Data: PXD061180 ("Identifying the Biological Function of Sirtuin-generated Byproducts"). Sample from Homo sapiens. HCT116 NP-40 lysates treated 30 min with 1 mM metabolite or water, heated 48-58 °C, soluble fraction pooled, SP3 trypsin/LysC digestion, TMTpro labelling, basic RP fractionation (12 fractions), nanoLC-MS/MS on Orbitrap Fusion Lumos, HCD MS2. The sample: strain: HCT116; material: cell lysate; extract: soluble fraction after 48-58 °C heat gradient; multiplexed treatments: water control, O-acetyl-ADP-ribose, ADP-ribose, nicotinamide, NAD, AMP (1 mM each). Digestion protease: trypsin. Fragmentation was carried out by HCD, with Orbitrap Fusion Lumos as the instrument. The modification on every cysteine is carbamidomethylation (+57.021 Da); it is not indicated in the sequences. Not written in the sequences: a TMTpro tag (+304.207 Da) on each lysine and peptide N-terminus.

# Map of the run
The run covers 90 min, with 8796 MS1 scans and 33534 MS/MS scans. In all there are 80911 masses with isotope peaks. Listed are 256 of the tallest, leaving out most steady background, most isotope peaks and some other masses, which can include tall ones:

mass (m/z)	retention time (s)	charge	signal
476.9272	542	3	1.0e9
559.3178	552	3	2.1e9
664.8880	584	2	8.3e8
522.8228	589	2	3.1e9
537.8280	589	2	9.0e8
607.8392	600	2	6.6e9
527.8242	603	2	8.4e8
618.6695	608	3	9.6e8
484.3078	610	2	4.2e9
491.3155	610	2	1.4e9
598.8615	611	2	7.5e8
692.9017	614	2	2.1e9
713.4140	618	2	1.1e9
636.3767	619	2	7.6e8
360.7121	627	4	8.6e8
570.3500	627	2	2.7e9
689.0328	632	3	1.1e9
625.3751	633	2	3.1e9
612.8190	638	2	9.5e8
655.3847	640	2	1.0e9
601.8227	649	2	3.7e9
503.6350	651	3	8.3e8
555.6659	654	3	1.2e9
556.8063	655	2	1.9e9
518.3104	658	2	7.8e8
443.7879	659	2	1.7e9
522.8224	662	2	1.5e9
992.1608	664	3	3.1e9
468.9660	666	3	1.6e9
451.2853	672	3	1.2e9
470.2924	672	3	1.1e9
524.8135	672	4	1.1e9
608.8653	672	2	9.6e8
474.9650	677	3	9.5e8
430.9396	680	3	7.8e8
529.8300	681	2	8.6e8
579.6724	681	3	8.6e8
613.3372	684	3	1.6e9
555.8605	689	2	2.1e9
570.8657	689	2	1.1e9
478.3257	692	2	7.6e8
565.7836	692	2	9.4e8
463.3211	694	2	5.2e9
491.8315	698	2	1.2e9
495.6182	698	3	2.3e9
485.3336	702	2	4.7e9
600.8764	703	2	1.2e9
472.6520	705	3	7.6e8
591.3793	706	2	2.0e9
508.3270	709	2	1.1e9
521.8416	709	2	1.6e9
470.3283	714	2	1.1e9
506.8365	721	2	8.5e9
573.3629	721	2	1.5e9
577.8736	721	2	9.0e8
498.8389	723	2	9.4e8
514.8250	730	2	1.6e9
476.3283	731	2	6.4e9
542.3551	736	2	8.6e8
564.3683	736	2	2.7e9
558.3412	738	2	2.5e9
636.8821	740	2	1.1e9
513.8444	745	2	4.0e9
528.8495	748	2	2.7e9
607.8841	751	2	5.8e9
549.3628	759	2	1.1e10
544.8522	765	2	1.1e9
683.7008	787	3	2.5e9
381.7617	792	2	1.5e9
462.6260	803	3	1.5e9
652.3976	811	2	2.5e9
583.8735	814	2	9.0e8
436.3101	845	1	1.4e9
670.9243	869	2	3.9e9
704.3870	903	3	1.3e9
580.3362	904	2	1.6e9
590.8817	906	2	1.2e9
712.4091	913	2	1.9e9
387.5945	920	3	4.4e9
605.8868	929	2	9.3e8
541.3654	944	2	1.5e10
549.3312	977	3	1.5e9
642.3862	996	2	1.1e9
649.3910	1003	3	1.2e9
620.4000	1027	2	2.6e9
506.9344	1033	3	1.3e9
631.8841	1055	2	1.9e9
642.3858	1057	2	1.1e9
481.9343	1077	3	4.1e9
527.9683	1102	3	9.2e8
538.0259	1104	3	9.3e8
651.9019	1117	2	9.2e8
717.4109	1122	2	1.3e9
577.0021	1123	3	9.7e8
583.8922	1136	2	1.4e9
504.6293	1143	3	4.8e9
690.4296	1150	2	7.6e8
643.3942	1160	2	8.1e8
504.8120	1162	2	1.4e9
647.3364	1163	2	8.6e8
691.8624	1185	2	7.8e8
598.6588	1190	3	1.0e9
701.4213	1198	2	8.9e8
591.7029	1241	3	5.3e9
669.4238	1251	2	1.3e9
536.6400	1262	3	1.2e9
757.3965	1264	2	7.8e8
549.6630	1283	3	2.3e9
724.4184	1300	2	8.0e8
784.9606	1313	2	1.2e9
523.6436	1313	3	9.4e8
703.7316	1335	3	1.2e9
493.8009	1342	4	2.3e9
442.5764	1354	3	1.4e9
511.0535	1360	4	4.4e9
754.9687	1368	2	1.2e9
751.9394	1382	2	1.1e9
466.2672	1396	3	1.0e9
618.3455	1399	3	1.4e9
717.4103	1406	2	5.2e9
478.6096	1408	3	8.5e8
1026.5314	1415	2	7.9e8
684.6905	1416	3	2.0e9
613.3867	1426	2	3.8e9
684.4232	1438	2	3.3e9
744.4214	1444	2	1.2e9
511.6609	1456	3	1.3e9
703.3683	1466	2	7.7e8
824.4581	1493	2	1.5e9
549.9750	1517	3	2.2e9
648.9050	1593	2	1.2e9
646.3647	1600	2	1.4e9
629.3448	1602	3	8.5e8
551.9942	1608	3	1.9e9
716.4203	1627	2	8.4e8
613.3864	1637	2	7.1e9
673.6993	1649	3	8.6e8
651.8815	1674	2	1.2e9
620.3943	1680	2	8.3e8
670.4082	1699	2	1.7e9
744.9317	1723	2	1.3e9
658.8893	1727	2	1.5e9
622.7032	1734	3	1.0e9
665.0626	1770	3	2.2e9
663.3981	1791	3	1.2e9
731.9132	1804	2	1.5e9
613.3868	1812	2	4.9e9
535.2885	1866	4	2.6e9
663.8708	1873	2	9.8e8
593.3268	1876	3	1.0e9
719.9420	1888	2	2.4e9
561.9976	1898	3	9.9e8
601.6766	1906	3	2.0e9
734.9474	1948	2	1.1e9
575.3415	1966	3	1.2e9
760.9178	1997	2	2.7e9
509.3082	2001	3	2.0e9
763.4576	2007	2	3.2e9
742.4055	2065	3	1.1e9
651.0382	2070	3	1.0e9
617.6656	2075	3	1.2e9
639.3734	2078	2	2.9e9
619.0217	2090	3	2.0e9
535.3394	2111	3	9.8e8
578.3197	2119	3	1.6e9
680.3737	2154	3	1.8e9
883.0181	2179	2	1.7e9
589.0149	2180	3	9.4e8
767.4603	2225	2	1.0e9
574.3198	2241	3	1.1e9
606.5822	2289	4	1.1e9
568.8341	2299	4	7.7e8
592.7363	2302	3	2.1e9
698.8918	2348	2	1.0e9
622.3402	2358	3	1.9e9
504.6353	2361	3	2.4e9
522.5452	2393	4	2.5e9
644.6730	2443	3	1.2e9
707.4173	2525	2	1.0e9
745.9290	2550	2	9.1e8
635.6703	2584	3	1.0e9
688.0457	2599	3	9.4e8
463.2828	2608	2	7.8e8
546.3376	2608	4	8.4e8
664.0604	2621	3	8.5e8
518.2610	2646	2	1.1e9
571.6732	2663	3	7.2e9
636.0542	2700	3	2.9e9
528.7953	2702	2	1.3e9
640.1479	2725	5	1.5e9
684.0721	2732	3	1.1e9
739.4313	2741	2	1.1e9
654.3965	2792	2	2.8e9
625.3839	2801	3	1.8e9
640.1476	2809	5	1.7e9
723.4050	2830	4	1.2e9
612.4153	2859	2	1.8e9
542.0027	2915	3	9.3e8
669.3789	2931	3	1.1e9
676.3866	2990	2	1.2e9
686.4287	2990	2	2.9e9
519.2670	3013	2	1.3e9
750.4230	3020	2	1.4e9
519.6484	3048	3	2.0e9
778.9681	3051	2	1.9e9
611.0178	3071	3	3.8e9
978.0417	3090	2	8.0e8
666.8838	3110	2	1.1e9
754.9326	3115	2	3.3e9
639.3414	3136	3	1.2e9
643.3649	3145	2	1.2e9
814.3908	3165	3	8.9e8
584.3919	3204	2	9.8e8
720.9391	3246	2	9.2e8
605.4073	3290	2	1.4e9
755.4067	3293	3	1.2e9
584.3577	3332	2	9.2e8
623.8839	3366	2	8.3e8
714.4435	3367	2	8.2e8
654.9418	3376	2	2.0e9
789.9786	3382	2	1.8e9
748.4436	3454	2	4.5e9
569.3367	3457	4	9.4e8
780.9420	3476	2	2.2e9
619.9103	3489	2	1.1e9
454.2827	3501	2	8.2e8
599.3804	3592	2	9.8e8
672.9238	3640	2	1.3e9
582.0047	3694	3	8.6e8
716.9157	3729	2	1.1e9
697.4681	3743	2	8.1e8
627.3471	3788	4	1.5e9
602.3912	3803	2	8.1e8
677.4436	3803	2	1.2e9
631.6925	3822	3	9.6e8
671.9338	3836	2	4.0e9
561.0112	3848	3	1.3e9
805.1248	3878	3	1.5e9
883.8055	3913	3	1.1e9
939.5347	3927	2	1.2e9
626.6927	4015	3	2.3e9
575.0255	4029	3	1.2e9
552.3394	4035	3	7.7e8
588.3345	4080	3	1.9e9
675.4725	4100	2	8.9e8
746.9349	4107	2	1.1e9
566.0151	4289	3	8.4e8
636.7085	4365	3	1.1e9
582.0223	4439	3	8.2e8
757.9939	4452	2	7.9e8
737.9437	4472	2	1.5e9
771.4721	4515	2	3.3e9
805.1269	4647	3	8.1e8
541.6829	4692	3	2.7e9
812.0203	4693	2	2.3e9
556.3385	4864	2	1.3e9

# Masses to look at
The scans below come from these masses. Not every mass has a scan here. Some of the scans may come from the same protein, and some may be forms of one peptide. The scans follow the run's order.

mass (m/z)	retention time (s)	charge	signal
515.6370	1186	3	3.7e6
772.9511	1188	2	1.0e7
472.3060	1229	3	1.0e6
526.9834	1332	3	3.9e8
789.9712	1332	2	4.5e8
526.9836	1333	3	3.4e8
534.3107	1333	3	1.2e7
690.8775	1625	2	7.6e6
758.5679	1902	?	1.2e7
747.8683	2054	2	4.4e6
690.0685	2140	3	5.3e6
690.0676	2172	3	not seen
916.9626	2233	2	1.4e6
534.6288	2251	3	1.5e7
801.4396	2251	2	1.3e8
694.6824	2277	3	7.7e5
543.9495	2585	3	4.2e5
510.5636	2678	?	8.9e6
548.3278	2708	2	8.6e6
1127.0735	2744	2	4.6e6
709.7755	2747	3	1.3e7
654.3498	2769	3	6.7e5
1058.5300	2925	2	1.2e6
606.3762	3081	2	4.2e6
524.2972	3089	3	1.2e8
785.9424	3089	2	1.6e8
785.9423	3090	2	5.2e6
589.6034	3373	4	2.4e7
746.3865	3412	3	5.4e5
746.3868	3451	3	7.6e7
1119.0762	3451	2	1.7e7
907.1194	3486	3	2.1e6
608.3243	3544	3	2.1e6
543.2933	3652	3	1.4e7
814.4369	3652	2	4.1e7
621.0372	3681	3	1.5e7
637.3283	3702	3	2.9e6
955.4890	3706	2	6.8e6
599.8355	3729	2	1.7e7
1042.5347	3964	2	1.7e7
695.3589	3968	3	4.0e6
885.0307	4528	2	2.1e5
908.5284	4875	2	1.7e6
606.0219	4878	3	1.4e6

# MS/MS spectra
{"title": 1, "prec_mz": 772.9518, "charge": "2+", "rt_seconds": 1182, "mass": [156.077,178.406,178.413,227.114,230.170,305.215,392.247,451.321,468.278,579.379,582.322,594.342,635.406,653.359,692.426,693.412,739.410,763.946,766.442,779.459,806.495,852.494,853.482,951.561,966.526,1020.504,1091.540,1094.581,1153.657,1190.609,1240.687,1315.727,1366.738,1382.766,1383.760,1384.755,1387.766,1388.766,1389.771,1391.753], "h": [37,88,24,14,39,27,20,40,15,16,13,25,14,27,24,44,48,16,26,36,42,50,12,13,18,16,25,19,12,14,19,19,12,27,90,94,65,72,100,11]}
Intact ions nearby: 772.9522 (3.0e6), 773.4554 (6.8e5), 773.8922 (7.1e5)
Peptide candidates:
1. STTVLCQK [99%]
Fragment ions: 305.215: cleaved tag; 392.247: b1; 451.321: y1; 579.379: y2; 594.342: b3; 693.412: b4; 739.410: y3; 763.946: precursor-H2O++; 806.495: b5; 852.494: y4; 951.561: y5; 966.526: b6; 1094.581: b7; 1153.657: y7

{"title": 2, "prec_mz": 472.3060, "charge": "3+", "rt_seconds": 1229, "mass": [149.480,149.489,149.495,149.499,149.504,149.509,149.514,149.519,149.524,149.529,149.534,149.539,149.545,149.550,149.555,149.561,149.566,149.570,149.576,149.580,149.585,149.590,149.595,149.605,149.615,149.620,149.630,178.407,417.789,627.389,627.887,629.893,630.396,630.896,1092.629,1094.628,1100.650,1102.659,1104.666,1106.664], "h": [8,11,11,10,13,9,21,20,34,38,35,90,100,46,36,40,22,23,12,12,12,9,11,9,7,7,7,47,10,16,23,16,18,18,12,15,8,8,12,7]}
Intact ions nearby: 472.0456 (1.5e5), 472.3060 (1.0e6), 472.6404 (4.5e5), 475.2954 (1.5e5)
Peptide candidates: unassigned

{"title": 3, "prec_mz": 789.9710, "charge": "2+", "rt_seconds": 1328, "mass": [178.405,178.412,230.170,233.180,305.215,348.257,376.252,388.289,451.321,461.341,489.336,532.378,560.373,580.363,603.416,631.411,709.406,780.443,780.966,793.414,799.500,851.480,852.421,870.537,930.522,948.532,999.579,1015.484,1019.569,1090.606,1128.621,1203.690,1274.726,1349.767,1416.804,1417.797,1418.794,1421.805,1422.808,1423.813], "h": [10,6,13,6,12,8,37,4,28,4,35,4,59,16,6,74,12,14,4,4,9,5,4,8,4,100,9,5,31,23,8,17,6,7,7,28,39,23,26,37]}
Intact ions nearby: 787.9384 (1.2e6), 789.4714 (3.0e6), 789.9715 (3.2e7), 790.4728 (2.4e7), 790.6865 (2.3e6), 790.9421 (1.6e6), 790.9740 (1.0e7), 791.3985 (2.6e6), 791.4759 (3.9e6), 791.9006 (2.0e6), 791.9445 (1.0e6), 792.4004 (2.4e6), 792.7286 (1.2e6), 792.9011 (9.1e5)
Peptide candidates:
1. ALAAPAAEEK [99%]
Fragment ions: 305.215: cleaved tag; 348.257: a1; 376.252: b1; 451.321: y1; 461.341: a2; 489.336: b2; 532.378: a3; 560.373: b3; 580.363: y2; 603.416: a4; 631.411: b4; 709.406: y3; 780.443: y4; 780.966: precursor-H2O++; 799.500: b6; 851.480: y5; 870.537: b7; 930.522: y6-H2O; 948.532: y6; 999.579: b8; 1019.569: y7; 1090.606: y8; 1128.621: b9; 1203.690: y9

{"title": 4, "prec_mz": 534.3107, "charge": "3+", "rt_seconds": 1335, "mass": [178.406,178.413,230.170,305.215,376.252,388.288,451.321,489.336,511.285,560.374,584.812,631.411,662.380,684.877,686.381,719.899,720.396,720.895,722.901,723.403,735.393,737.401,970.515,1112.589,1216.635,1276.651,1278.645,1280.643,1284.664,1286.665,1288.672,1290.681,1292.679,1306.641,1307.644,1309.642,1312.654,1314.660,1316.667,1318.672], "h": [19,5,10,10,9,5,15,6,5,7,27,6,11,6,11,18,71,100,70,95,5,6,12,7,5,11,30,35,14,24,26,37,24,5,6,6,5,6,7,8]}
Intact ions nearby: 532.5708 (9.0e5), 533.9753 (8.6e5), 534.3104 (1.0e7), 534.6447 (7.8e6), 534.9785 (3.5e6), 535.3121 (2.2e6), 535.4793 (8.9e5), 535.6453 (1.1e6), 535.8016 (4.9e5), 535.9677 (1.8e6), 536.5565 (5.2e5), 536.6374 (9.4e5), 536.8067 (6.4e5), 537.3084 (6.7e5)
Peptide candidates:
1. ALAAPAAEEK, carrying a sodium ion in place of a proton (+21.982 Da) at an undetermined site [40%]
2. other [60%]
Fragment ions: 305.215: cleaved tag; 376.252: b1; 451.321: y1; 489.336: b2; 560.374: b3; 631.411: b4; 970.515: y6; 1112.589: y8

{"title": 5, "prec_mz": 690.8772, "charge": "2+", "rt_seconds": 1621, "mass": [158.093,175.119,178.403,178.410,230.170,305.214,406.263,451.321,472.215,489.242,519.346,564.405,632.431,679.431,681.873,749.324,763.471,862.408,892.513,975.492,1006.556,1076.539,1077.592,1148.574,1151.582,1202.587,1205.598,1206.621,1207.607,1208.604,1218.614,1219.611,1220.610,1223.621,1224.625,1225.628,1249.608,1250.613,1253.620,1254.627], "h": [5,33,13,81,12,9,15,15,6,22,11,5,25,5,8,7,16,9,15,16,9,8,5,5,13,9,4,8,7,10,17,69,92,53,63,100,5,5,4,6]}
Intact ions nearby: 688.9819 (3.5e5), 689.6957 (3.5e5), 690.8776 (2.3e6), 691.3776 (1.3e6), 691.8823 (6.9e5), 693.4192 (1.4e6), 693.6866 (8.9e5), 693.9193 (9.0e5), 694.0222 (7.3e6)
Peptide candidates:
1. TLLMENAER [99%]
Fragment ions: 158.093: y1-NH3; 175.119: y1; 305.214: cleaved tag; 406.263: b1; 472.215: y4-NH3; 489.242: y4; 519.346: b2; 632.431: b3; 681.873: precursor-H2O++; 749.324: y6; 763.471: b4; 862.408: y7; 892.513: b5; 975.492: y8; 1006.556: b6; 1077.592: b7

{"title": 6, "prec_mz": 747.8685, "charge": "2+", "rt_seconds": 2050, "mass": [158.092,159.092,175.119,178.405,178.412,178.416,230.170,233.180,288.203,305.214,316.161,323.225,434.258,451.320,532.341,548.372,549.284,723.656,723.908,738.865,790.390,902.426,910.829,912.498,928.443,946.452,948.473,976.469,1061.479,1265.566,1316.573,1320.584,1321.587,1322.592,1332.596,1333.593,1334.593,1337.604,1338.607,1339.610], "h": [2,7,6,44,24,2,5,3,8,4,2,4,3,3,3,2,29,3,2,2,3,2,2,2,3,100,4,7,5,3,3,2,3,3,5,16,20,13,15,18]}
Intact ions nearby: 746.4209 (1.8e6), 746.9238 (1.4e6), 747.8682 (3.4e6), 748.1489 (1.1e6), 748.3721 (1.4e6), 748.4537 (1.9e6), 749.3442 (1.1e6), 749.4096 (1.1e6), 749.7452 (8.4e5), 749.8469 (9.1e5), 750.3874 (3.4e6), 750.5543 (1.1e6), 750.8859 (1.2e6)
Peptide candidates:
1. EDPSGWWTGR [99%]
Fragment ions: 158.092: y1-NH3; 159.092: immonium W; 175.119: y1; 305.214: cleaved tag; 316.161: y3-NH3; 434.258: b1; 549.284: b2; 738.865: precursor-H2O++; 790.390: b5; 928.443: y8-H2O; 946.452: y8; 948.473: a6; 976.469: b6; 1061.479: y9

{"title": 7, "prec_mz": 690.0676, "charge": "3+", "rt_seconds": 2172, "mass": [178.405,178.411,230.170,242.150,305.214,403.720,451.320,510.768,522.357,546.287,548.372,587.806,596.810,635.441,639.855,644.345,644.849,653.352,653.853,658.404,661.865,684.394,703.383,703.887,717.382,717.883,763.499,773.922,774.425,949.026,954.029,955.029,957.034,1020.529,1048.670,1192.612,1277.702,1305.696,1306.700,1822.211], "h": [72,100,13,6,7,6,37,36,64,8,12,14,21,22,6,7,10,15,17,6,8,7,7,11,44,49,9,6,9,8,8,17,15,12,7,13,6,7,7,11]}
Peptide candidates:
1. TRDEVDATLQIAK [99%]
Fragment ions: 242.150: int LQ; 305.214: cleaved tag; 403.720: b4++; 451.320: y1; 510.768: b6++; 522.357: y2; 546.287: b7++; 587.806: b8-H2O++; 596.810: b8++; 635.441: y3; 644.345: b9-H2O++; 644.849: b9-H2O++ iso1; 653.352: b9++; 653.853: b9++ iso1; 684.394: precursor-NH3+++; 717.382: b10++; 717.883: b10++ iso1; 763.499: y4; 773.922: b11++; 774.425: b11++ iso1; 1020.529: b6; 1048.670: y7; 1192.612: b8; 1277.702: a9; 1305.696: b9; 1306.700: b9 iso1

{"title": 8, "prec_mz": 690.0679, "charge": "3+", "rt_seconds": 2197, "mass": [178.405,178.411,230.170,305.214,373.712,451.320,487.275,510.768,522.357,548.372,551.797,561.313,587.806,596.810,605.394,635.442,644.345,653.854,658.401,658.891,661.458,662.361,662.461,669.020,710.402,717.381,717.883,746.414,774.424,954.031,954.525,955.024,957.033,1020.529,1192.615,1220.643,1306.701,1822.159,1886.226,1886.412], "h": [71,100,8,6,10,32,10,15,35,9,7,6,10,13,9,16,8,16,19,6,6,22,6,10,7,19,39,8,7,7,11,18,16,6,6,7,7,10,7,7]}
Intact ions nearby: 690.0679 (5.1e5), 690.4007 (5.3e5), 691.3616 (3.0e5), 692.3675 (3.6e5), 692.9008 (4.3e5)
Same precursor as scan 7 and at about the same time. Shared peaks include that scan's b6, b6++, b8, b8++, b10++, y1, y2 and y3.
Peptide candidates:
1. TRDEVDATLQIAK [90%]
Fragment ions: 305.214: cleaved tag; 451.320: y1; 510.768: b6++; 522.357: y2; 587.806: b8-H2O++; 596.810: b8++; 635.442: y3; 644.345: b9-H2O++; 717.381: b10++; 1020.529: b6; 1192.615: b8

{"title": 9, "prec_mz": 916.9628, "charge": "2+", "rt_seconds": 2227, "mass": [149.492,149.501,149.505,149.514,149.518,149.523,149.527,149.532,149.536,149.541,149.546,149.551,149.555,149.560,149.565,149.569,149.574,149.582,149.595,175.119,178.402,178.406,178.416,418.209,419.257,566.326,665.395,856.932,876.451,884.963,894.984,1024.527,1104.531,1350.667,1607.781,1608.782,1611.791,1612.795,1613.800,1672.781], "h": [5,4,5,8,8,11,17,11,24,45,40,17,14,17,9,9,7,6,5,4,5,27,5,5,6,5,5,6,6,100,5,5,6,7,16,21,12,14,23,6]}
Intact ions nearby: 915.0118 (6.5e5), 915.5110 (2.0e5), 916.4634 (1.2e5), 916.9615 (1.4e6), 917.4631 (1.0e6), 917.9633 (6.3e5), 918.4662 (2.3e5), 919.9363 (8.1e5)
Peptide candidates:
1. NFVTEEM[Oxidation]INPYR [80%]
2. other [20%]
Fragment ions: 175.119: y1; 418.209: y3-NH3; 419.257: b1; 566.326: b2; 665.395: b3; 884.963: precursor-CH4SO++; 1024.527: b6; 1104.531: y9-CH4SO; 1350.667: y11-CH4SO

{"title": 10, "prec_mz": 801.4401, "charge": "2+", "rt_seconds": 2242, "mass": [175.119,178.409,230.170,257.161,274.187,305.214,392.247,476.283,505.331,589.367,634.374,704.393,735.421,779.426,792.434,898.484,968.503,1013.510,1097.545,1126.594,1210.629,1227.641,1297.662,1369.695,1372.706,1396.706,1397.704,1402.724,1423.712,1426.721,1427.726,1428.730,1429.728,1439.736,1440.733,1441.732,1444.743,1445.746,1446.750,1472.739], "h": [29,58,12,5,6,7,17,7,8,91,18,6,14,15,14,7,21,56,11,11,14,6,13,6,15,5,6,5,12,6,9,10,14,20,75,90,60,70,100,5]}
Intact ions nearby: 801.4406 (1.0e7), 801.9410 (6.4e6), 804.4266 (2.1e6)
Peptide candidates:
1. SLETYDITTVR [99%]
Fragment ions: 175.119: y1; 257.161: y2-NH3; 274.187: y2; 305.214: cleaved tag; 392.247: b1; 476.283: y4; 505.331: b2; 589.367: y5; 634.374: b3; 704.393: y6; 735.421: b4; 792.434: precursor-H2O++; 898.484: b5; 968.503: y8; 1013.510: b6; 1097.545: y9; 1126.594: b7; 1210.629: y10; 1227.641: b8

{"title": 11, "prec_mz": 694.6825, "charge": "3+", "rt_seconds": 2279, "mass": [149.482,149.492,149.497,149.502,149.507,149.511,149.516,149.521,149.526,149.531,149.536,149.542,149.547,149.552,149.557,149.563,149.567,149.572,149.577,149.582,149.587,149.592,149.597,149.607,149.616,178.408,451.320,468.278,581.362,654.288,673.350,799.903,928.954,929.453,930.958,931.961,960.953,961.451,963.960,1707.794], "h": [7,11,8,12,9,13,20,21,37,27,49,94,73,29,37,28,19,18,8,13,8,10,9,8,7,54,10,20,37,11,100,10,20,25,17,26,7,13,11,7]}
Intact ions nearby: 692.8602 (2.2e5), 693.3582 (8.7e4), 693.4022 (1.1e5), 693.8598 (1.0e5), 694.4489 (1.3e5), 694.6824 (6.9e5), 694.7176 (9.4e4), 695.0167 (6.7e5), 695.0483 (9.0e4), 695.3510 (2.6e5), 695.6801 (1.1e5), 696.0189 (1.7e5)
Peptide candidates:
1. DM[Oxidation]GGYSTTTDFIK with a sodium ion in place of a proton (+21.982 Da) (unlocalised) [25%]
2. other [75%]
Fragment ions: 451.320: y1; 673.350: precursor-CH4SO+++

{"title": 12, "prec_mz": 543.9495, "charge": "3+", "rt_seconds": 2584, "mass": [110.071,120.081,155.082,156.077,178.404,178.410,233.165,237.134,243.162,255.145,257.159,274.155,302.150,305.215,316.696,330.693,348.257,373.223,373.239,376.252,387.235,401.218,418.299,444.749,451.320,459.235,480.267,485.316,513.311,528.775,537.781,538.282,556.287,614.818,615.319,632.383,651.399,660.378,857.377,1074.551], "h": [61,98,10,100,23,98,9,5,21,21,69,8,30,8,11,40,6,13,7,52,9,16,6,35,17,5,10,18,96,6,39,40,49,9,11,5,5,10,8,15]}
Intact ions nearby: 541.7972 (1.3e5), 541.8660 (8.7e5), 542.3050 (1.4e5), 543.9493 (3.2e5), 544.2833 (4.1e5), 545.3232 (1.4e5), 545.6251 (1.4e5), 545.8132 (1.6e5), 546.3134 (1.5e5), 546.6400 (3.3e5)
Peptide candidates:
1. AHFLDADPGFVH [99%]
Fragment ions: 110.071: immonium H; 120.081: immonium F; 155.082: int PG; 156.077: y1; 237.134: y2-H2O; 255.145: y2; 257.159: b2++; 302.150: int PGF; 305.215: cleaved tag; 330.693: b3++; 348.257: a1; 376.252: b1; 387.235: b4++; 401.218: int PGFV; 444.749: b5++; 459.235: y4; 480.267: b6++; 485.316: a2; 513.311: b2; 528.775: b7-H2O++; 537.781: b7++; 538.282: b7++ iso1; 556.287: y5; 614.818: b9++; 615.319: b9++ iso1; 632.383: a3; 660.378: b3; 857.377: y8; 1074.551: b7

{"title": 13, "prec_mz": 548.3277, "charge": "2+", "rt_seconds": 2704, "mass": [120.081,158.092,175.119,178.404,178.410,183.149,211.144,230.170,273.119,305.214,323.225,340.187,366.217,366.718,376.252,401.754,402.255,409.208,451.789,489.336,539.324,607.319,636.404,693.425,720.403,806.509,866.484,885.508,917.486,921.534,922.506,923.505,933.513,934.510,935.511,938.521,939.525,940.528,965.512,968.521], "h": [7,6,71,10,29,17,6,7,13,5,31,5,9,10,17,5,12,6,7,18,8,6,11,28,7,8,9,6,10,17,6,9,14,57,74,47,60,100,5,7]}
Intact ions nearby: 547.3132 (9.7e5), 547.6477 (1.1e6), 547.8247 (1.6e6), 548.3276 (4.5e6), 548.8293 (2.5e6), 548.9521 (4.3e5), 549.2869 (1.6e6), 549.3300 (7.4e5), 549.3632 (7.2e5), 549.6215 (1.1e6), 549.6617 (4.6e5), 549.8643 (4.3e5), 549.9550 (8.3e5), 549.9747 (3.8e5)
Peptide candidates:
1. ALFGLDR [99%]
Fragment ions: 120.081: immonium F; 158.092: y1-NH3; 175.119: y1; 273.119: y2-NH3; 305.214: cleaved tag; 376.252: b1; 489.336: b2; 539.324: precursor-H2O++; 607.319: y5; 636.404: b3; 693.425: b4; 720.403: y6; 806.509: b5; 921.534: b6

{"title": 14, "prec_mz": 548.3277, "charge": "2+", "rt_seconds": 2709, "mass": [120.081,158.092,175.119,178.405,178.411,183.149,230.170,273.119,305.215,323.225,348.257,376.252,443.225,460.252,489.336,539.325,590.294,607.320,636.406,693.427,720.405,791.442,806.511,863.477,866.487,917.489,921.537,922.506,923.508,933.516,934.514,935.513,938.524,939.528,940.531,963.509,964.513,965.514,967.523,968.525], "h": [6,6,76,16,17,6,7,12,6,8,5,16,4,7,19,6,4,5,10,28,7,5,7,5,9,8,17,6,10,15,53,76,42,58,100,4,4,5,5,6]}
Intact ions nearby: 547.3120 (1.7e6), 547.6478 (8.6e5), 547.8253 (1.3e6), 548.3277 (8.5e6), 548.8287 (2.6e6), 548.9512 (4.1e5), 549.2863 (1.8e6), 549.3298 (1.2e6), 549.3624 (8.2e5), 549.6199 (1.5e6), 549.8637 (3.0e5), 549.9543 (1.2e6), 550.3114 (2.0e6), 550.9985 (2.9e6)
Same precursor as scan 13 and at about the same time. Shared peaks include that scan's b2, b3, b4, b5, b6, y1, y5 and y6.
Peptide candidates:
1. ALFGLDR [99%]
Fragment ions: 120.081: immonium F; 158.092: y1-NH3; 175.119: y1; 273.119: y2-NH3; 305.215: cleaved tag; 348.257: a1; 376.252: b1; 443.225: y4-NH3; 460.252: y4; 489.336: b2; 539.325: precursor-H2O++; 590.294: y5-NH3; 607.320: y5; 636.406: b3; 693.427: b4; 720.405: y6; 806.511: b5; 921.537: b6

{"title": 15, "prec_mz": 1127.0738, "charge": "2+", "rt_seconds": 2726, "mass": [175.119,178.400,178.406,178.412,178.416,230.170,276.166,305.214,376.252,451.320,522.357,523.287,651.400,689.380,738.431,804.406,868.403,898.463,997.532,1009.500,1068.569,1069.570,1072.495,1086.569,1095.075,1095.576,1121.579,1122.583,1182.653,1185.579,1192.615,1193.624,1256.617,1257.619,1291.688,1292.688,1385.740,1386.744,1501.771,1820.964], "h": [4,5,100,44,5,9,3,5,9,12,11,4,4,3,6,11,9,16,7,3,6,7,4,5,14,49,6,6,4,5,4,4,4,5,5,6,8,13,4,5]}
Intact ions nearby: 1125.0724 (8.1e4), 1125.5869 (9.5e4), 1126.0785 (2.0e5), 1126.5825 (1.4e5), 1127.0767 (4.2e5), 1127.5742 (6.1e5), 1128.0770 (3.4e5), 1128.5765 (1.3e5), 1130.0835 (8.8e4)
Peptide candidates:
1. AM[Oxidation]TEDGFLAVCSEAK [99%]
Fragment ions: 305.214: cleaved tag; 376.252: b1; 451.320: y1; 522.357: y2; 523.287: b2; 651.400: y3; 689.380: b4-CH4SO; 738.431: y4; 804.406: b5-CH4SO; 868.403: b5; 898.463: y5; 997.532: y6; 1068.569: y7; 1069.570: y7 iso1; 1072.495: b7; 1095.075: precursor-CH4SO++; 1121.579: b8-CH4SO; 1122.583: b8-CH4SO iso1; 1185.579: b8; 1192.615: b9-CH4SO; 1193.624: b9-CH4SO iso1; 1256.617: b9; 1257.619: b9 iso1; 1291.688: b10-CH4SO; 1292.688: b10-CH4SO iso1; 1385.740: y10; 1386.744: y10 iso1

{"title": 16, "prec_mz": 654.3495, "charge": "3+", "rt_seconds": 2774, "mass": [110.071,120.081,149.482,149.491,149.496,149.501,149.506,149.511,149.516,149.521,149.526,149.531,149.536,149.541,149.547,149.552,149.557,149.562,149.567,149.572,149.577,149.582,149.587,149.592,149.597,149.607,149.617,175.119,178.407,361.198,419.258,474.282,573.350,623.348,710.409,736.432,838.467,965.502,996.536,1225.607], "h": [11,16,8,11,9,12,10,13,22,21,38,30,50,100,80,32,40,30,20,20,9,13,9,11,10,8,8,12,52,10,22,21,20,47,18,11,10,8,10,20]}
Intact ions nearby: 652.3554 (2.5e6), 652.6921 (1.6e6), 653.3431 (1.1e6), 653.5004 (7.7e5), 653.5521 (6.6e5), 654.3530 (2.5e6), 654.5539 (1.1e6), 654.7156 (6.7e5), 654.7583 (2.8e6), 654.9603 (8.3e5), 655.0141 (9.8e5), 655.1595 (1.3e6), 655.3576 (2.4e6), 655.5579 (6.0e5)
Peptide candidates:
1. NFGIGGDGTQHVLWR [99%]
Fragment ions: 110.071: immonium H; 120.081: immonium F; 175.119: y1; 361.198: y2; 419.258: b1; 474.282: y3; 573.350: y4; 623.348: b3; 710.409: y5; 736.432: b4; 838.467: y6; 965.502: b7; 996.536: y8; 1225.607: y11

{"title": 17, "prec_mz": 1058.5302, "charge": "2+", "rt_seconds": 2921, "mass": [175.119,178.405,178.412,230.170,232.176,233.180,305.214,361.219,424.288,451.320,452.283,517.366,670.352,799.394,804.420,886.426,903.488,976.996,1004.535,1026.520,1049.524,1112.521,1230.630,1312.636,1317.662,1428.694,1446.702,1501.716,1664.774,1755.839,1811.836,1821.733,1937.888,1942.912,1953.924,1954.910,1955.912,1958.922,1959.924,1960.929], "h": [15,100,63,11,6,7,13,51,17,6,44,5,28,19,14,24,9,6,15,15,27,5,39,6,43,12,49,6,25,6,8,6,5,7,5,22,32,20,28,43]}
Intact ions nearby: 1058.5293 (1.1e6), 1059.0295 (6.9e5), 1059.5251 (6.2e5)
Peptide candidates:
1. FW[Dioxidation]ESPETVSQLDSVR [90%]
Fragment ions: 175.119: y1; 305.214: cleaved tag; 361.219: y3; 424.288: a1; 452.283: b1; 670.352: b2; 799.394: b3; 804.420: y7; 886.426: b4; 903.488: y8; 1004.535: y9; 1049.524: precursor-H2O++; 1112.521: b6; 1230.630: y11; 1312.636: b8; 1317.662: y12; 1428.694: y13-H2O; 1446.702: y13; 1664.774: y14; 1755.839: b12

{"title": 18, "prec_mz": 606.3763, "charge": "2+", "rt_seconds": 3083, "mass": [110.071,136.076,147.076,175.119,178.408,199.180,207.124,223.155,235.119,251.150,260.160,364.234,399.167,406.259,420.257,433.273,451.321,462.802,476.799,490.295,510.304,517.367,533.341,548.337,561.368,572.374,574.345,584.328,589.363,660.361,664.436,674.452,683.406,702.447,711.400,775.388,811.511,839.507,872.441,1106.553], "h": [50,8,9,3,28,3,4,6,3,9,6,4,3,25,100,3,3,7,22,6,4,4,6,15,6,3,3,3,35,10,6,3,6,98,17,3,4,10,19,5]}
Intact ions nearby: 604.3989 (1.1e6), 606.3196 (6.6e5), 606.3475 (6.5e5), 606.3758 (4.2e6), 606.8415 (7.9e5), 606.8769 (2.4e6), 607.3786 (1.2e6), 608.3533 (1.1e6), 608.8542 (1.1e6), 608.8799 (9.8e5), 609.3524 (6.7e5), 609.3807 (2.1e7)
Peptide candidates:
1. QGVLHLLQ [99%]
Fragment ions: 110.071: immonium H; 147.076: y1; 223.155: int LH-CO; 251.150: int LH; 260.160: y2; 364.234: int LHL; 420.257: b5++; 433.273: b1; 476.799: b6++; 490.295: b2; 510.304: y4; 533.341: b7++; 561.368: a3; 589.363: b3; 674.452: a4; 702.447: b4; 811.511: a5; 839.507: b5

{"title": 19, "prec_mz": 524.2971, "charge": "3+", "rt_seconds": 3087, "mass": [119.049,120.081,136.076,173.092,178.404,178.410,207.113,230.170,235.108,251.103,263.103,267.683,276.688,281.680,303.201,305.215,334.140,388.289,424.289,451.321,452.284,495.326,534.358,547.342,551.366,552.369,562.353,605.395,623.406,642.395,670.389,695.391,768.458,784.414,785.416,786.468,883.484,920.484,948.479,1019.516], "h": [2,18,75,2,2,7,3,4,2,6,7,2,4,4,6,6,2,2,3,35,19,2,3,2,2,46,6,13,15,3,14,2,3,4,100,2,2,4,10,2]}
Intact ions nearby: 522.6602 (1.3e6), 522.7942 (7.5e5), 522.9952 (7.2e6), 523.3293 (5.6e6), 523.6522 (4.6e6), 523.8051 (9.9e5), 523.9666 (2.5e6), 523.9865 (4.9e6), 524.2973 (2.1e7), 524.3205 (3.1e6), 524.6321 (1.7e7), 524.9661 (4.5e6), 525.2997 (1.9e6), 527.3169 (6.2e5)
Peptide candidates:
1. FAFDYATK [99%]
Fragment ions: 120.081: immonium F; 136.076: immonium Y; 173.092: int AT; 207.113: int YA-CO; 235.108: int YA; 263.103: int FD; 267.683: y2-H2O++; 276.688: y2++; 303.201: y3-H2O++; 305.215: cleaved tag; 334.140: int AFD; 424.289: a1; 451.321: y1; 452.284: b1; 495.326: a2; 534.358: y2-H2O; 552.369: y2; 605.395: y3-H2O; 623.406: y3; 642.395: a3; 670.389: b3; 768.458: y4-H2O; 785.416: b4; 786.468: y4; 883.484: y5-H2O; 920.484: a5; 948.479: b5; 1019.516: b6

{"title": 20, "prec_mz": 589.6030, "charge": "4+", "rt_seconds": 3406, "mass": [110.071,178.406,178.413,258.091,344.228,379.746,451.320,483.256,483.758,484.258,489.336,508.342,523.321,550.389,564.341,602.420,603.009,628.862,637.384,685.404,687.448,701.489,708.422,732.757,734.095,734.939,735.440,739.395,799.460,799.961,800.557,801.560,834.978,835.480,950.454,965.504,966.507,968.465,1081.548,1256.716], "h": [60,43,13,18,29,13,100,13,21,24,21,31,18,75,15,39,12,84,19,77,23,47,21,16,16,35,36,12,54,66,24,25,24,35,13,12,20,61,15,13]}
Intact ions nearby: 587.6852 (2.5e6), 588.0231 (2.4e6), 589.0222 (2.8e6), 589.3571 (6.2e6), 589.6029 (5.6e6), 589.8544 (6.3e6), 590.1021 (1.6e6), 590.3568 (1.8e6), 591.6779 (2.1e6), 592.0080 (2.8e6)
Peptide candidates:
1. VREEVPLELVEAHVK [99%]
Fragment ions: 110.071: immonium H; 344.228: y3++; 379.746: y4++; 451.320: y1; 550.389: y2; 564.341: b7++; 628.862: b8++; 685.404: b9++; 687.448: y3; 734.939: b10++; 735.440: b10++ iso1; 799.460: b11++; 799.961: b11++ iso1; 834.978: b12++; 835.480: b12++ iso1; 1256.716: b8
Likely interfering peptide: ALIVVPCAEGK, 3+, precursor 589.02. Ions: 489.336: b2; 508.342: y2; 602.420: b3; 637.384: y3; 701.489: b4; 708.422: y4; 800.557: b5; 965.504: y6

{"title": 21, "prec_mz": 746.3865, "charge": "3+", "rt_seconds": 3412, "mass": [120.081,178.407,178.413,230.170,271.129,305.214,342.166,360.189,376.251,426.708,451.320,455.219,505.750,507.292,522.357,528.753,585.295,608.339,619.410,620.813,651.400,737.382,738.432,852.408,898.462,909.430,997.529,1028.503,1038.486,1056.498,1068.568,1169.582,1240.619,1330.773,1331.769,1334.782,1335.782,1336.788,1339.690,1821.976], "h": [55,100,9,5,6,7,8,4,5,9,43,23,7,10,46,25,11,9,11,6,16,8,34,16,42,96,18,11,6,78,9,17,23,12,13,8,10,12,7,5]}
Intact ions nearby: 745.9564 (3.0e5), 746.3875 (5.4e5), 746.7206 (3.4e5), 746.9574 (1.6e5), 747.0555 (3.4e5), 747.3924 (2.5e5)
Relative to scan 15, the neutral mass is about 16.00 Da lighter. Shared peaks include scan 15's b1, y1, y2, y3, y4, y5, y6 and y7. Moved by the same mass: scan 15's b2 to 507.292, b5 to 852.408, b7 to 1056.498, b8 to 1169.582, b9 to 1240.619.
Peptide candidates:
1. AMTEDGFLAVCSEAK [99%]
Fragment ions: 120.081: immonium F; 305.214: cleaved tag; 376.251: b1; 451.320: y1; 507.292: b2; 522.357: y2; 608.339: b3; 651.400: y3; 737.382: b4; 738.432: y4; 852.408: b5; 898.462: y5; 909.430: b6; 997.529: y6; 1028.503: a7; 1038.486: b7-H2O; 1056.498: b7; 1068.568: y7; 1169.582: b8; 1240.619: b9; 1339.690: b10

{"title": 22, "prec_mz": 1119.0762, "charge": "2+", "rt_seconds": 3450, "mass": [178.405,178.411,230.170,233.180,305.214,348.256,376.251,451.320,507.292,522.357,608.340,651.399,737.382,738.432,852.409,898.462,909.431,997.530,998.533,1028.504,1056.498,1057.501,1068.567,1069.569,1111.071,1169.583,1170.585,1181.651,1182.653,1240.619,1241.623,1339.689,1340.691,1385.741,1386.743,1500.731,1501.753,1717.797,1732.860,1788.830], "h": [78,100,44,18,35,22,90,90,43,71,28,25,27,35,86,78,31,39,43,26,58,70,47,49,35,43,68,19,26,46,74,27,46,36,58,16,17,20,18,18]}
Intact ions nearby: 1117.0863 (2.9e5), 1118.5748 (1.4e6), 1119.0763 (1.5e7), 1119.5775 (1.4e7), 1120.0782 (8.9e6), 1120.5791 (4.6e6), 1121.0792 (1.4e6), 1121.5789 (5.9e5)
The same neutral mass as scan 21, at another charge. Shared peaks include that scan's b10, y1, y2, y3, y4, y5, y6 and y7.
Peptide candidates:
1. AMTEDGFLAVCSEAK [99%]
Fragment ions: 305.214: cleaved tag; 348.256: a1; 376.251: b1; 451.320: y1; 507.292: b2; 522.357: y2; 608.340: b3; 651.399: y3; 737.382: b4; 738.432: y4; 852.409: b5; 898.462: y5; 909.431: b6; 997.530: y6; 998.533: y6 iso1; 1028.504: a7; 1056.498: b7; 1057.501: b7 iso1; 1068.567: y7; 1069.569: y7 iso1; 1169.583: b8; 1181.651: y8; 1182.653: y8 iso1; 1240.619: b9; 1339.689: b10; 1385.741: y10; 1386.743: y10 iso1

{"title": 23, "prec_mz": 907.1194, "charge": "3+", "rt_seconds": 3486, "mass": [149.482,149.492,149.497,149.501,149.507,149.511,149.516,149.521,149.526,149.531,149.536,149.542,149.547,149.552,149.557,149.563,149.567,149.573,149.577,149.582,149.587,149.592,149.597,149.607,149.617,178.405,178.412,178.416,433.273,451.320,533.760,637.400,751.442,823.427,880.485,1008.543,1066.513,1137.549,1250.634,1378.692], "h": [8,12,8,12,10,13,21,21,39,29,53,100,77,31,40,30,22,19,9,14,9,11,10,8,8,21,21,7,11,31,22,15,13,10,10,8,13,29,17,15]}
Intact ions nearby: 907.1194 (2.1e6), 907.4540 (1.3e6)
Peptide candidates:
1. QFNENEAIQWM[Oxidation]QENWK [99%]
Fragment ions: 433.273: b1; 451.320: y1; 637.400: y2; 751.442: y3; 823.427: b4; 880.485: y4; 1008.543: y5; 1066.513: b6; 1137.549: b7; 1250.634: b8; 1378.692: b9

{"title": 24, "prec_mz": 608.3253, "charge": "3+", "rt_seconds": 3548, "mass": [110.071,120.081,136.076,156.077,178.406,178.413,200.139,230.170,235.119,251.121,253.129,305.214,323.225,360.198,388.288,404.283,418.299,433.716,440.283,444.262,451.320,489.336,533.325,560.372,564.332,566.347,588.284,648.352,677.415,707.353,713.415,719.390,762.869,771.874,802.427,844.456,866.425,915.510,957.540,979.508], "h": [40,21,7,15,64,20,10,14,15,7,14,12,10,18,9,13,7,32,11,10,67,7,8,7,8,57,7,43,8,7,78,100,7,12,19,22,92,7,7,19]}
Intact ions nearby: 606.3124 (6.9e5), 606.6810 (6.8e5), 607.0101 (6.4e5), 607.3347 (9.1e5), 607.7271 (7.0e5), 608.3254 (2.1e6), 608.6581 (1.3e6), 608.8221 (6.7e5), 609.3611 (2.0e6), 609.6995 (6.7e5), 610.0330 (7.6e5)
Peptide candidates:
1. VEDAM[Oxidation]LMFDK [99%]
Fragment ions: 120.081: immonium F; 305.214: cleaved tag; 404.283: b1; 451.320: y1; 533.325: b2; 566.347: y2; 648.352: b3; 713.415: y3; 719.390: b4; 802.427: b5-CH4SO; 844.456: y4; 866.425: b5; 915.510: b6-CH4SO; 957.540: y5; 979.508: b6

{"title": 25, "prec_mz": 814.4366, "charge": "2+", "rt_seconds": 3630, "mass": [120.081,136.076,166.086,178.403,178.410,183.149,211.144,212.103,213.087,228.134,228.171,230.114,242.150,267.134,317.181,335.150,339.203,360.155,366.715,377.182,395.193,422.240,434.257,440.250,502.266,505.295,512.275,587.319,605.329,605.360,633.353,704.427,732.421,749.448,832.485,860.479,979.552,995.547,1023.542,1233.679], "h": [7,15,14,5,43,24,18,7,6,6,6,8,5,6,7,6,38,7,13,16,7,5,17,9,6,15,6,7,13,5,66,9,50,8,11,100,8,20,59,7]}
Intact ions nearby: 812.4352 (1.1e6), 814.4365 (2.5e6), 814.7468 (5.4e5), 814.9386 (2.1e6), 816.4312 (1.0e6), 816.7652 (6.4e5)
Peptide candidates:
1. EAQVQYPLQTF [99%]
Fragment ions: 120.081: immonium F; 136.076: immonium Y; 166.086: y1; 183.149: int PL-CO; 211.144: int PL; 212.103: int QT-H2O; 228.134: int QV; 230.114: int QT; 242.150: int LQ; 267.134: y2; 339.203: int PLQ; 377.182: y3-H2O; 395.193: y3; 434.257: b1; 440.250: int PLQT; 502.266: int QYPL; 505.295: b2; 587.319: y5-H2O; 605.329: y5; 605.360: a3; 633.353: b3; 704.427: a4; 732.421: b4; 832.485: a5; 860.479: b5; 995.547: a6; 1023.542: b6; 1233.679: b8

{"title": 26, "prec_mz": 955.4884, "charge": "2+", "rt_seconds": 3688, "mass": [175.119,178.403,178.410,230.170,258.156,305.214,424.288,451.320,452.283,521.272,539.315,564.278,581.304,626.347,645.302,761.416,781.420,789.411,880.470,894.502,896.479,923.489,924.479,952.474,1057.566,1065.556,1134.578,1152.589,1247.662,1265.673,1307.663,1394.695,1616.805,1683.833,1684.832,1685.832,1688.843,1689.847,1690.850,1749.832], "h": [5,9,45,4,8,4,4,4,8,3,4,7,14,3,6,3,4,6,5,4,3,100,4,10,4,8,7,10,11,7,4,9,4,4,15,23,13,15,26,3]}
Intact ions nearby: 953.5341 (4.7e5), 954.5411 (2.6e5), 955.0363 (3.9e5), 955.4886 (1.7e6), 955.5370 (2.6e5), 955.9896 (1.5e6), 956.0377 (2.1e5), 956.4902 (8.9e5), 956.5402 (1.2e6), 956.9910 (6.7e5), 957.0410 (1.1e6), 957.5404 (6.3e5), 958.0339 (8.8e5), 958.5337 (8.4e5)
Peptide candidates:
1. FSSYYLSLPPEM[Oxidation]R [99%]
Fragment ions: 175.119: y1; 258.156: y2-CH4SO; 305.214: cleaved tag; 424.288: a1; 452.283: b1; 539.315: b2; 581.304: y5-CH4SO; 626.347: b3; 645.302: y5; 761.416: a4; 781.420: y7-CH4SO; 789.411: b4; 894.502: y8-CH4SO; 923.489: precursor-CH4SO++; 924.479: a5; 952.474: b5; 1057.566: y9-CH4SO; 1065.556: b6; 1134.578: b7-H2O; 1152.589: b7; 1247.662: b8-H2O; 1265.673: b8; 1307.663: y11-CH4SO; 1394.695: y12-CH4SO

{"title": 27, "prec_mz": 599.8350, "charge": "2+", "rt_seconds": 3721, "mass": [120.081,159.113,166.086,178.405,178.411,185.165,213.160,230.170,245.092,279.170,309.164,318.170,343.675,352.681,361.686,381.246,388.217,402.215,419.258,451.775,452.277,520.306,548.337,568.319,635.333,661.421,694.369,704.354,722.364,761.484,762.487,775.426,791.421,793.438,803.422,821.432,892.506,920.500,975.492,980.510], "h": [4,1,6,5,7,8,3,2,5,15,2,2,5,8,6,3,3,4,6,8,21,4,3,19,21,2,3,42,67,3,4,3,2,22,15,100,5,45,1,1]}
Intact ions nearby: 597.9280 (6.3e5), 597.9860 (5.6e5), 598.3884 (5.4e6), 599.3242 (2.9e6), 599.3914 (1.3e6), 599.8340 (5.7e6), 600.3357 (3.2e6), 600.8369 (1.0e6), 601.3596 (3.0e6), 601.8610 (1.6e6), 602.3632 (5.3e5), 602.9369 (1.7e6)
Peptide candidates:
1. NTDSVVIF [99%]
Fragment ions: 120.081: immonium F; 166.086: y1; 185.165: int VI-CO; 213.160: int VI; 279.170: y2; 419.258: b1; 520.306: b2; 635.333: b3; 694.369: a4; 704.354: b4-H2O; 722.364: b4; 793.438: a5; 803.422: b5-H2O; 821.432: b5; 892.506: a6; 920.500: b6

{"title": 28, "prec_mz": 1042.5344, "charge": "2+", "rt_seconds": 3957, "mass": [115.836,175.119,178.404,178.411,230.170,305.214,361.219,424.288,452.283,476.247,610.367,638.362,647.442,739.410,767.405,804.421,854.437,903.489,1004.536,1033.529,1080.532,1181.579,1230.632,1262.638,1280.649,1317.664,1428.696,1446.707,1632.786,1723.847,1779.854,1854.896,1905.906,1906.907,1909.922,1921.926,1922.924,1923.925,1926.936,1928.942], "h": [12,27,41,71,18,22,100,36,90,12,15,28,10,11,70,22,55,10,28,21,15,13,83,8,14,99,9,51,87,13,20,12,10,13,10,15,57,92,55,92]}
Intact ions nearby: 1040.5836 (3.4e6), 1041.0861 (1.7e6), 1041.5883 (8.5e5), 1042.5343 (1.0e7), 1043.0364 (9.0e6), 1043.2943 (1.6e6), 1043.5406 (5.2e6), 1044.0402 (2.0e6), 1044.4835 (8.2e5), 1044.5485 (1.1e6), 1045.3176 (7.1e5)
Relative to scan 17, this peptide measures about 31.99 Da lighter. Recurring here: that scan's y1, y3, y7, y8, y9, y11, y12 and y13. Moved by the same mass: scan 17's b2 to 638.362, b3 to 767.405, b4 to 854.437, b6 to 1080.532, b8 to 1280.649.
Peptide candidates:
1. FWESPETVSQLDSVR [99%]
Fragment ions: 175.119: y1; 305.214: cleaved tag; 361.219: y3; 424.288: a1; 452.283: b1; 476.247: y4; 610.367: a2; 638.362: b2; 739.410: a3; 767.405: b3; 804.421: y7; 854.437: b4; 903.489: y8; 1004.536: y9; 1033.529: precursor-H2O++; 1080.532: b6; 1181.579: b7; 1230.632: y11; 1262.638: b8-H2O; 1280.649: b8; 1317.664: y12; 1428.696: y13-H2O; 1446.707: y13; 1632.786: y14; 1723.847: b12

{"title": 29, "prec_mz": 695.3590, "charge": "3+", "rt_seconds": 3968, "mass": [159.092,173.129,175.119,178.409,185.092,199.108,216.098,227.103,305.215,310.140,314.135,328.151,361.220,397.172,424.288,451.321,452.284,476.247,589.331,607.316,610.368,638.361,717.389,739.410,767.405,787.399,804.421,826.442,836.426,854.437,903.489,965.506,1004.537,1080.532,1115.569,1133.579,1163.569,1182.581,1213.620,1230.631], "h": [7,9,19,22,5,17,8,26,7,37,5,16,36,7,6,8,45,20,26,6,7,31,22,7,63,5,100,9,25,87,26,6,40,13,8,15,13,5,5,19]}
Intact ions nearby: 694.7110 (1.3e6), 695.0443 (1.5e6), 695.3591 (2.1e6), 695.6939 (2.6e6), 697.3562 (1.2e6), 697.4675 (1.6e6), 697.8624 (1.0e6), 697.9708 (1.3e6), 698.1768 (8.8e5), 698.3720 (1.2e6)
The same neutral mass as scan 28, at another charge and at about the same time. The peaks in common include scan 28's b6, y1, y3, y4, y7, y8, y9 and y11.
Peptide candidates:
1. FWESPETVSQLDSVR [99%]
Fragment ions: 159.092: immonium W; 175.119: y1; 185.092: int SP; 199.108: int PE-CO; 216.098: int SQ; 227.103: int PE; 305.215: cleaved tag; 310.140: int PET-H2O; 314.135: int ESP; 328.151: int PET; 361.220: y3; 424.288: a1; 452.284: b1; 476.247: y4; 589.331: y5; 610.368: a2; 638.361: b2; 717.389: y6; 739.410: a3; 767.405: b3; 787.399: y7-NH3; 804.421: y7; 826.442: a4; 836.426: b4-H2O; 854.437: b4; 903.489: y8; 1004.537: y9; 1080.532: b6; 1115.569: y10-H2O; 1133.579: y10; 1163.569: b7-H2O; 1230.631: y11

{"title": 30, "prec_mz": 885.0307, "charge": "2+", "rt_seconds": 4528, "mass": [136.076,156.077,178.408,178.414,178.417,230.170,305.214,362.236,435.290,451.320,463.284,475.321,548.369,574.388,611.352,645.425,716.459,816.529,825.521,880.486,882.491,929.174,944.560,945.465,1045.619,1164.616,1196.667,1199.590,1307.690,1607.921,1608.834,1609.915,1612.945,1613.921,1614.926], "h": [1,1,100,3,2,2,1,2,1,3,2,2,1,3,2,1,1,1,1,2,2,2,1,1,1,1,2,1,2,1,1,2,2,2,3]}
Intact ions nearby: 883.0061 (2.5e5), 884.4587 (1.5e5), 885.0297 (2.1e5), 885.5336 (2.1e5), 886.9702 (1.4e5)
Peptide candidates:
1. GLVAAVETLCK [90%]
Fragment ions: 305.214: cleaved tag; 362.236: b1; 451.320: y1; 475.321: b2; 574.388: b3; 611.352: y2; 645.425: b4; 716.459: b5; 944.560: b7; 1045.619: b8

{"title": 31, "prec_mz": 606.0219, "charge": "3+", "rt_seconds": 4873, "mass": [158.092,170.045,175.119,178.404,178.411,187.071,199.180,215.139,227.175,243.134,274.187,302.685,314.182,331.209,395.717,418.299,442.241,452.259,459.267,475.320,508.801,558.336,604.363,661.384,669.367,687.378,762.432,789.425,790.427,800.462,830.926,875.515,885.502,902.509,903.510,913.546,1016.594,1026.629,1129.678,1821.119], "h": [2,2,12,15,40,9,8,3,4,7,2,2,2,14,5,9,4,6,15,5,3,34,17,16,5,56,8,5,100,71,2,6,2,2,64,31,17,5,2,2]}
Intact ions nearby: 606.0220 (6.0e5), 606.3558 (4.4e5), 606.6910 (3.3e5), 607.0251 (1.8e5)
Peptide candidates:
1. LGEGELLLEVQGVR [99%]
Fragment ions: 158.092: y1-NH3; 175.119: y1; 187.071: int GE; 199.180: int LL-CO; 215.139: int EL-CO; 227.175: int LL; 243.134: int EL; 274.187: y2; 314.182: y3-NH3; 331.209: y3; 418.299: b1; 442.241: y4-NH3; 459.267: y4; 475.320: b2; 558.336: y5; 604.363: b3; 661.384: b4; 669.367: y6-H2O; 687.378: y6; 762.432: a5; 790.427: b5; 800.462: y7; 875.515: a6; 885.502: b6-H2O; 903.510: b6; 913.546: y8; 1016.594: b7; 1026.629: y9; 1129.678: b8

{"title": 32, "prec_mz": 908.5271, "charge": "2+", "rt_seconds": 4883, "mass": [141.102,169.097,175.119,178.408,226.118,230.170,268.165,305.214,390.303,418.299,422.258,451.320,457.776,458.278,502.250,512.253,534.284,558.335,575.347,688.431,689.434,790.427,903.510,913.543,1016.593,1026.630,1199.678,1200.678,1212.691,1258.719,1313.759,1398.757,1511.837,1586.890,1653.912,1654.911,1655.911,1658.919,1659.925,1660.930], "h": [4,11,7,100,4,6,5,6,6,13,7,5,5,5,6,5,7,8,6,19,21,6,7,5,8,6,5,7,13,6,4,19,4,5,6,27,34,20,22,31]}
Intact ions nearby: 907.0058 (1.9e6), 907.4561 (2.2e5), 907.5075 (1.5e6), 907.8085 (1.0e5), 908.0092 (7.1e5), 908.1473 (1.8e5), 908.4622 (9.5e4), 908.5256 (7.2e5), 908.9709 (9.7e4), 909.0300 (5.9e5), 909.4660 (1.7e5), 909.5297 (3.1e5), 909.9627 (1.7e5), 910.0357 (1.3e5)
Same neutral mass as scan 31, at another charge and at about the same time. Shared peaks include that scan's b1, b5, b6, b7, y1, y5, y8 and y9.
Peptide candidates:
1. LGEGELLLEVQGVR [99%]
Fragment ions: 175.119: y1; 305.214: cleaved tag; 390.303: a1; 418.299: b1; 558.335: y5; 790.427: b5; 903.510: b6; 913.543: y8; 1016.593: b7; 1026.630: y9; 1212.691: y11; 1258.719: b9; 1398.757: y13

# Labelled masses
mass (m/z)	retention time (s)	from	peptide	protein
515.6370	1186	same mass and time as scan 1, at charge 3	STTVLCQK	SLC7A5
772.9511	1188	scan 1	STTVLCQK	SLC7A5
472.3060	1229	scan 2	unlabelled	-
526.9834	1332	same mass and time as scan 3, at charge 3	ALAAPAAEEK	SLC7A5
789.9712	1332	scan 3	ALAAPAAEEK	SLC7A5
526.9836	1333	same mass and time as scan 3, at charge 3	ALAAPAAEEK	SLC7A5
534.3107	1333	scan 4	ALAAPAAEEK, carrying a sodium ion in place of a proton (+21.982 Da) at an undetermined site (only a guess)	SLC7A5, if the peptide is right
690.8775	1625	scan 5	TLLMENAER	INTS13
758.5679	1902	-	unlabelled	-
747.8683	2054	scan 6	EDPSGWWTGR	MYO1E
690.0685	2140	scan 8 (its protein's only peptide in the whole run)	TRDEVDATLQIAK	DSCC1 (rests on one peptide)
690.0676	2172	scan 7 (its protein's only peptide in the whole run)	TRDEVDATLQIAK	DSCC1 (rests on one peptide)
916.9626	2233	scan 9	NFVTEEM[Oxidation]INPYR (uncertain)	SLC7A5, if the peptide is right
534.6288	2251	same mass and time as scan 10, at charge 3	SLETYDITTVR	ASNS
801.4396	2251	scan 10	SLETYDITTVR	ASNS
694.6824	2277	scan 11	DM[Oxidation]GGYSTTTDFIK with a sodium ion in place of a proton (+21.982 Da) (unlocalised) (only a guess)	IDH3B, if the peptide is right
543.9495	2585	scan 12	AHFLDADPGFVH	PAFAH1B3
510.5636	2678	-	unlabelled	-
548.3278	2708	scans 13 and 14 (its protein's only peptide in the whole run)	ALFGLDR	TCF7L2 (or a close relative) (rests on one peptide)
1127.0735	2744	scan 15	AM[Oxidation]TEDGFLAVCSEAK	ASNS
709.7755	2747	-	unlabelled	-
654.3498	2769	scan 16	NFGIGGDGTQHVLWR	PAFAH1B3
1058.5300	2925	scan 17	FW[Dioxidation]ESPETVSQLDSVR	SMARCC1
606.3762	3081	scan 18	QGVLHLLQ	MYO1E
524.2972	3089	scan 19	FAFDYATK	IDH3B
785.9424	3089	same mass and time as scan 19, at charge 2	FAFDYATK	IDH3B
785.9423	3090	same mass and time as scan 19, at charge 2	FAFDYATK	IDH3B
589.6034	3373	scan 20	VREEVPLELVEAHVK	SMARCC1
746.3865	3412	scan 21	AMTEDGFLAVCSEAK	ASNS
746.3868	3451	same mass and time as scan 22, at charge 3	AMTEDGFLAVCSEAK	ASNS
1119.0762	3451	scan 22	AMTEDGFLAVCSEAK	ASNS
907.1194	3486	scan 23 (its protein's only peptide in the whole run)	QFNENEAIQWM[Oxidation]QENWK	ELOVL6 (rests on one peptide)
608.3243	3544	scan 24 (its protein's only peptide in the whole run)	VEDAM[Oxidation]LMFDK	MSI2 (rests on one peptide)
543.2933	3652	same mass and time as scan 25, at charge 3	EAQVQYPLQTF	ASNS
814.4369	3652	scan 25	EAQVQYPLQTF	ASNS
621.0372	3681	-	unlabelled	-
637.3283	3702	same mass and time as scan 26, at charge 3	FSSYYLSLPPEM[Oxidation]R	ASNS
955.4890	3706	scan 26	FSSYYLSLPPEM[Oxidation]R	ASNS
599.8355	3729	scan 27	NTDSVVIF	ASNS
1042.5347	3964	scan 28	FWESPETVSQLDSVR	SMARCC1
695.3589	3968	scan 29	FWESPETVSQLDSVR	SMARCC1
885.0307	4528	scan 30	GLVAAVETLCK	INTS13
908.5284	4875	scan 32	LGEGELLLEVQGVR	MAGI1
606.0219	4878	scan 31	LGEGELLLEVQGVR	MAGI1

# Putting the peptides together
- Scans 1 and 3: 2 peptides of Large neutral amino acids transporter small subunit 1 (SLC7A5, Q01650). These scans cover residues 10-19 and 491-498 of its 507 residues. Scans 4 and 9 may belong here too.
- Scans 5 and 30: 2 peptides of Integrator complex subunit 13 (INTS13, Q9NVM9). These scans cover residues 125-135 and 145-153 of its 706 residues.
- Scans 6 and 18: 2 peptides of Unconventional myosin-Ie (MYO1E, Q12965). These scans cover residues 653-660 and 1083-1092 of its 1108 residues.
- Scans 10, 15, 21, 22, 25, 26 and 27: 5 peptides of Asparagine synthetase [glutamine-hydrolyzing] (ASNS, P08243). These scans cover residues 148-162, 276-286, 330-340, 355-362 and 425-437 of its 561 residues.
- Scans 12 and 16: 2 peptides of Platelet-activating factor acetylhydrolase IB subunit alpha1 (PAFAH1B3, Q15102). These scans cover residues 69-83 and 169-180 of its 231 residues.
- Scans 17, 20, 28 and 29: 2 peptides of SWI/SNF complex subunit SMARCC1 (SMARCC1, Q92922). These scans cover residues 42-56 and 725-739 of its 1105 residues.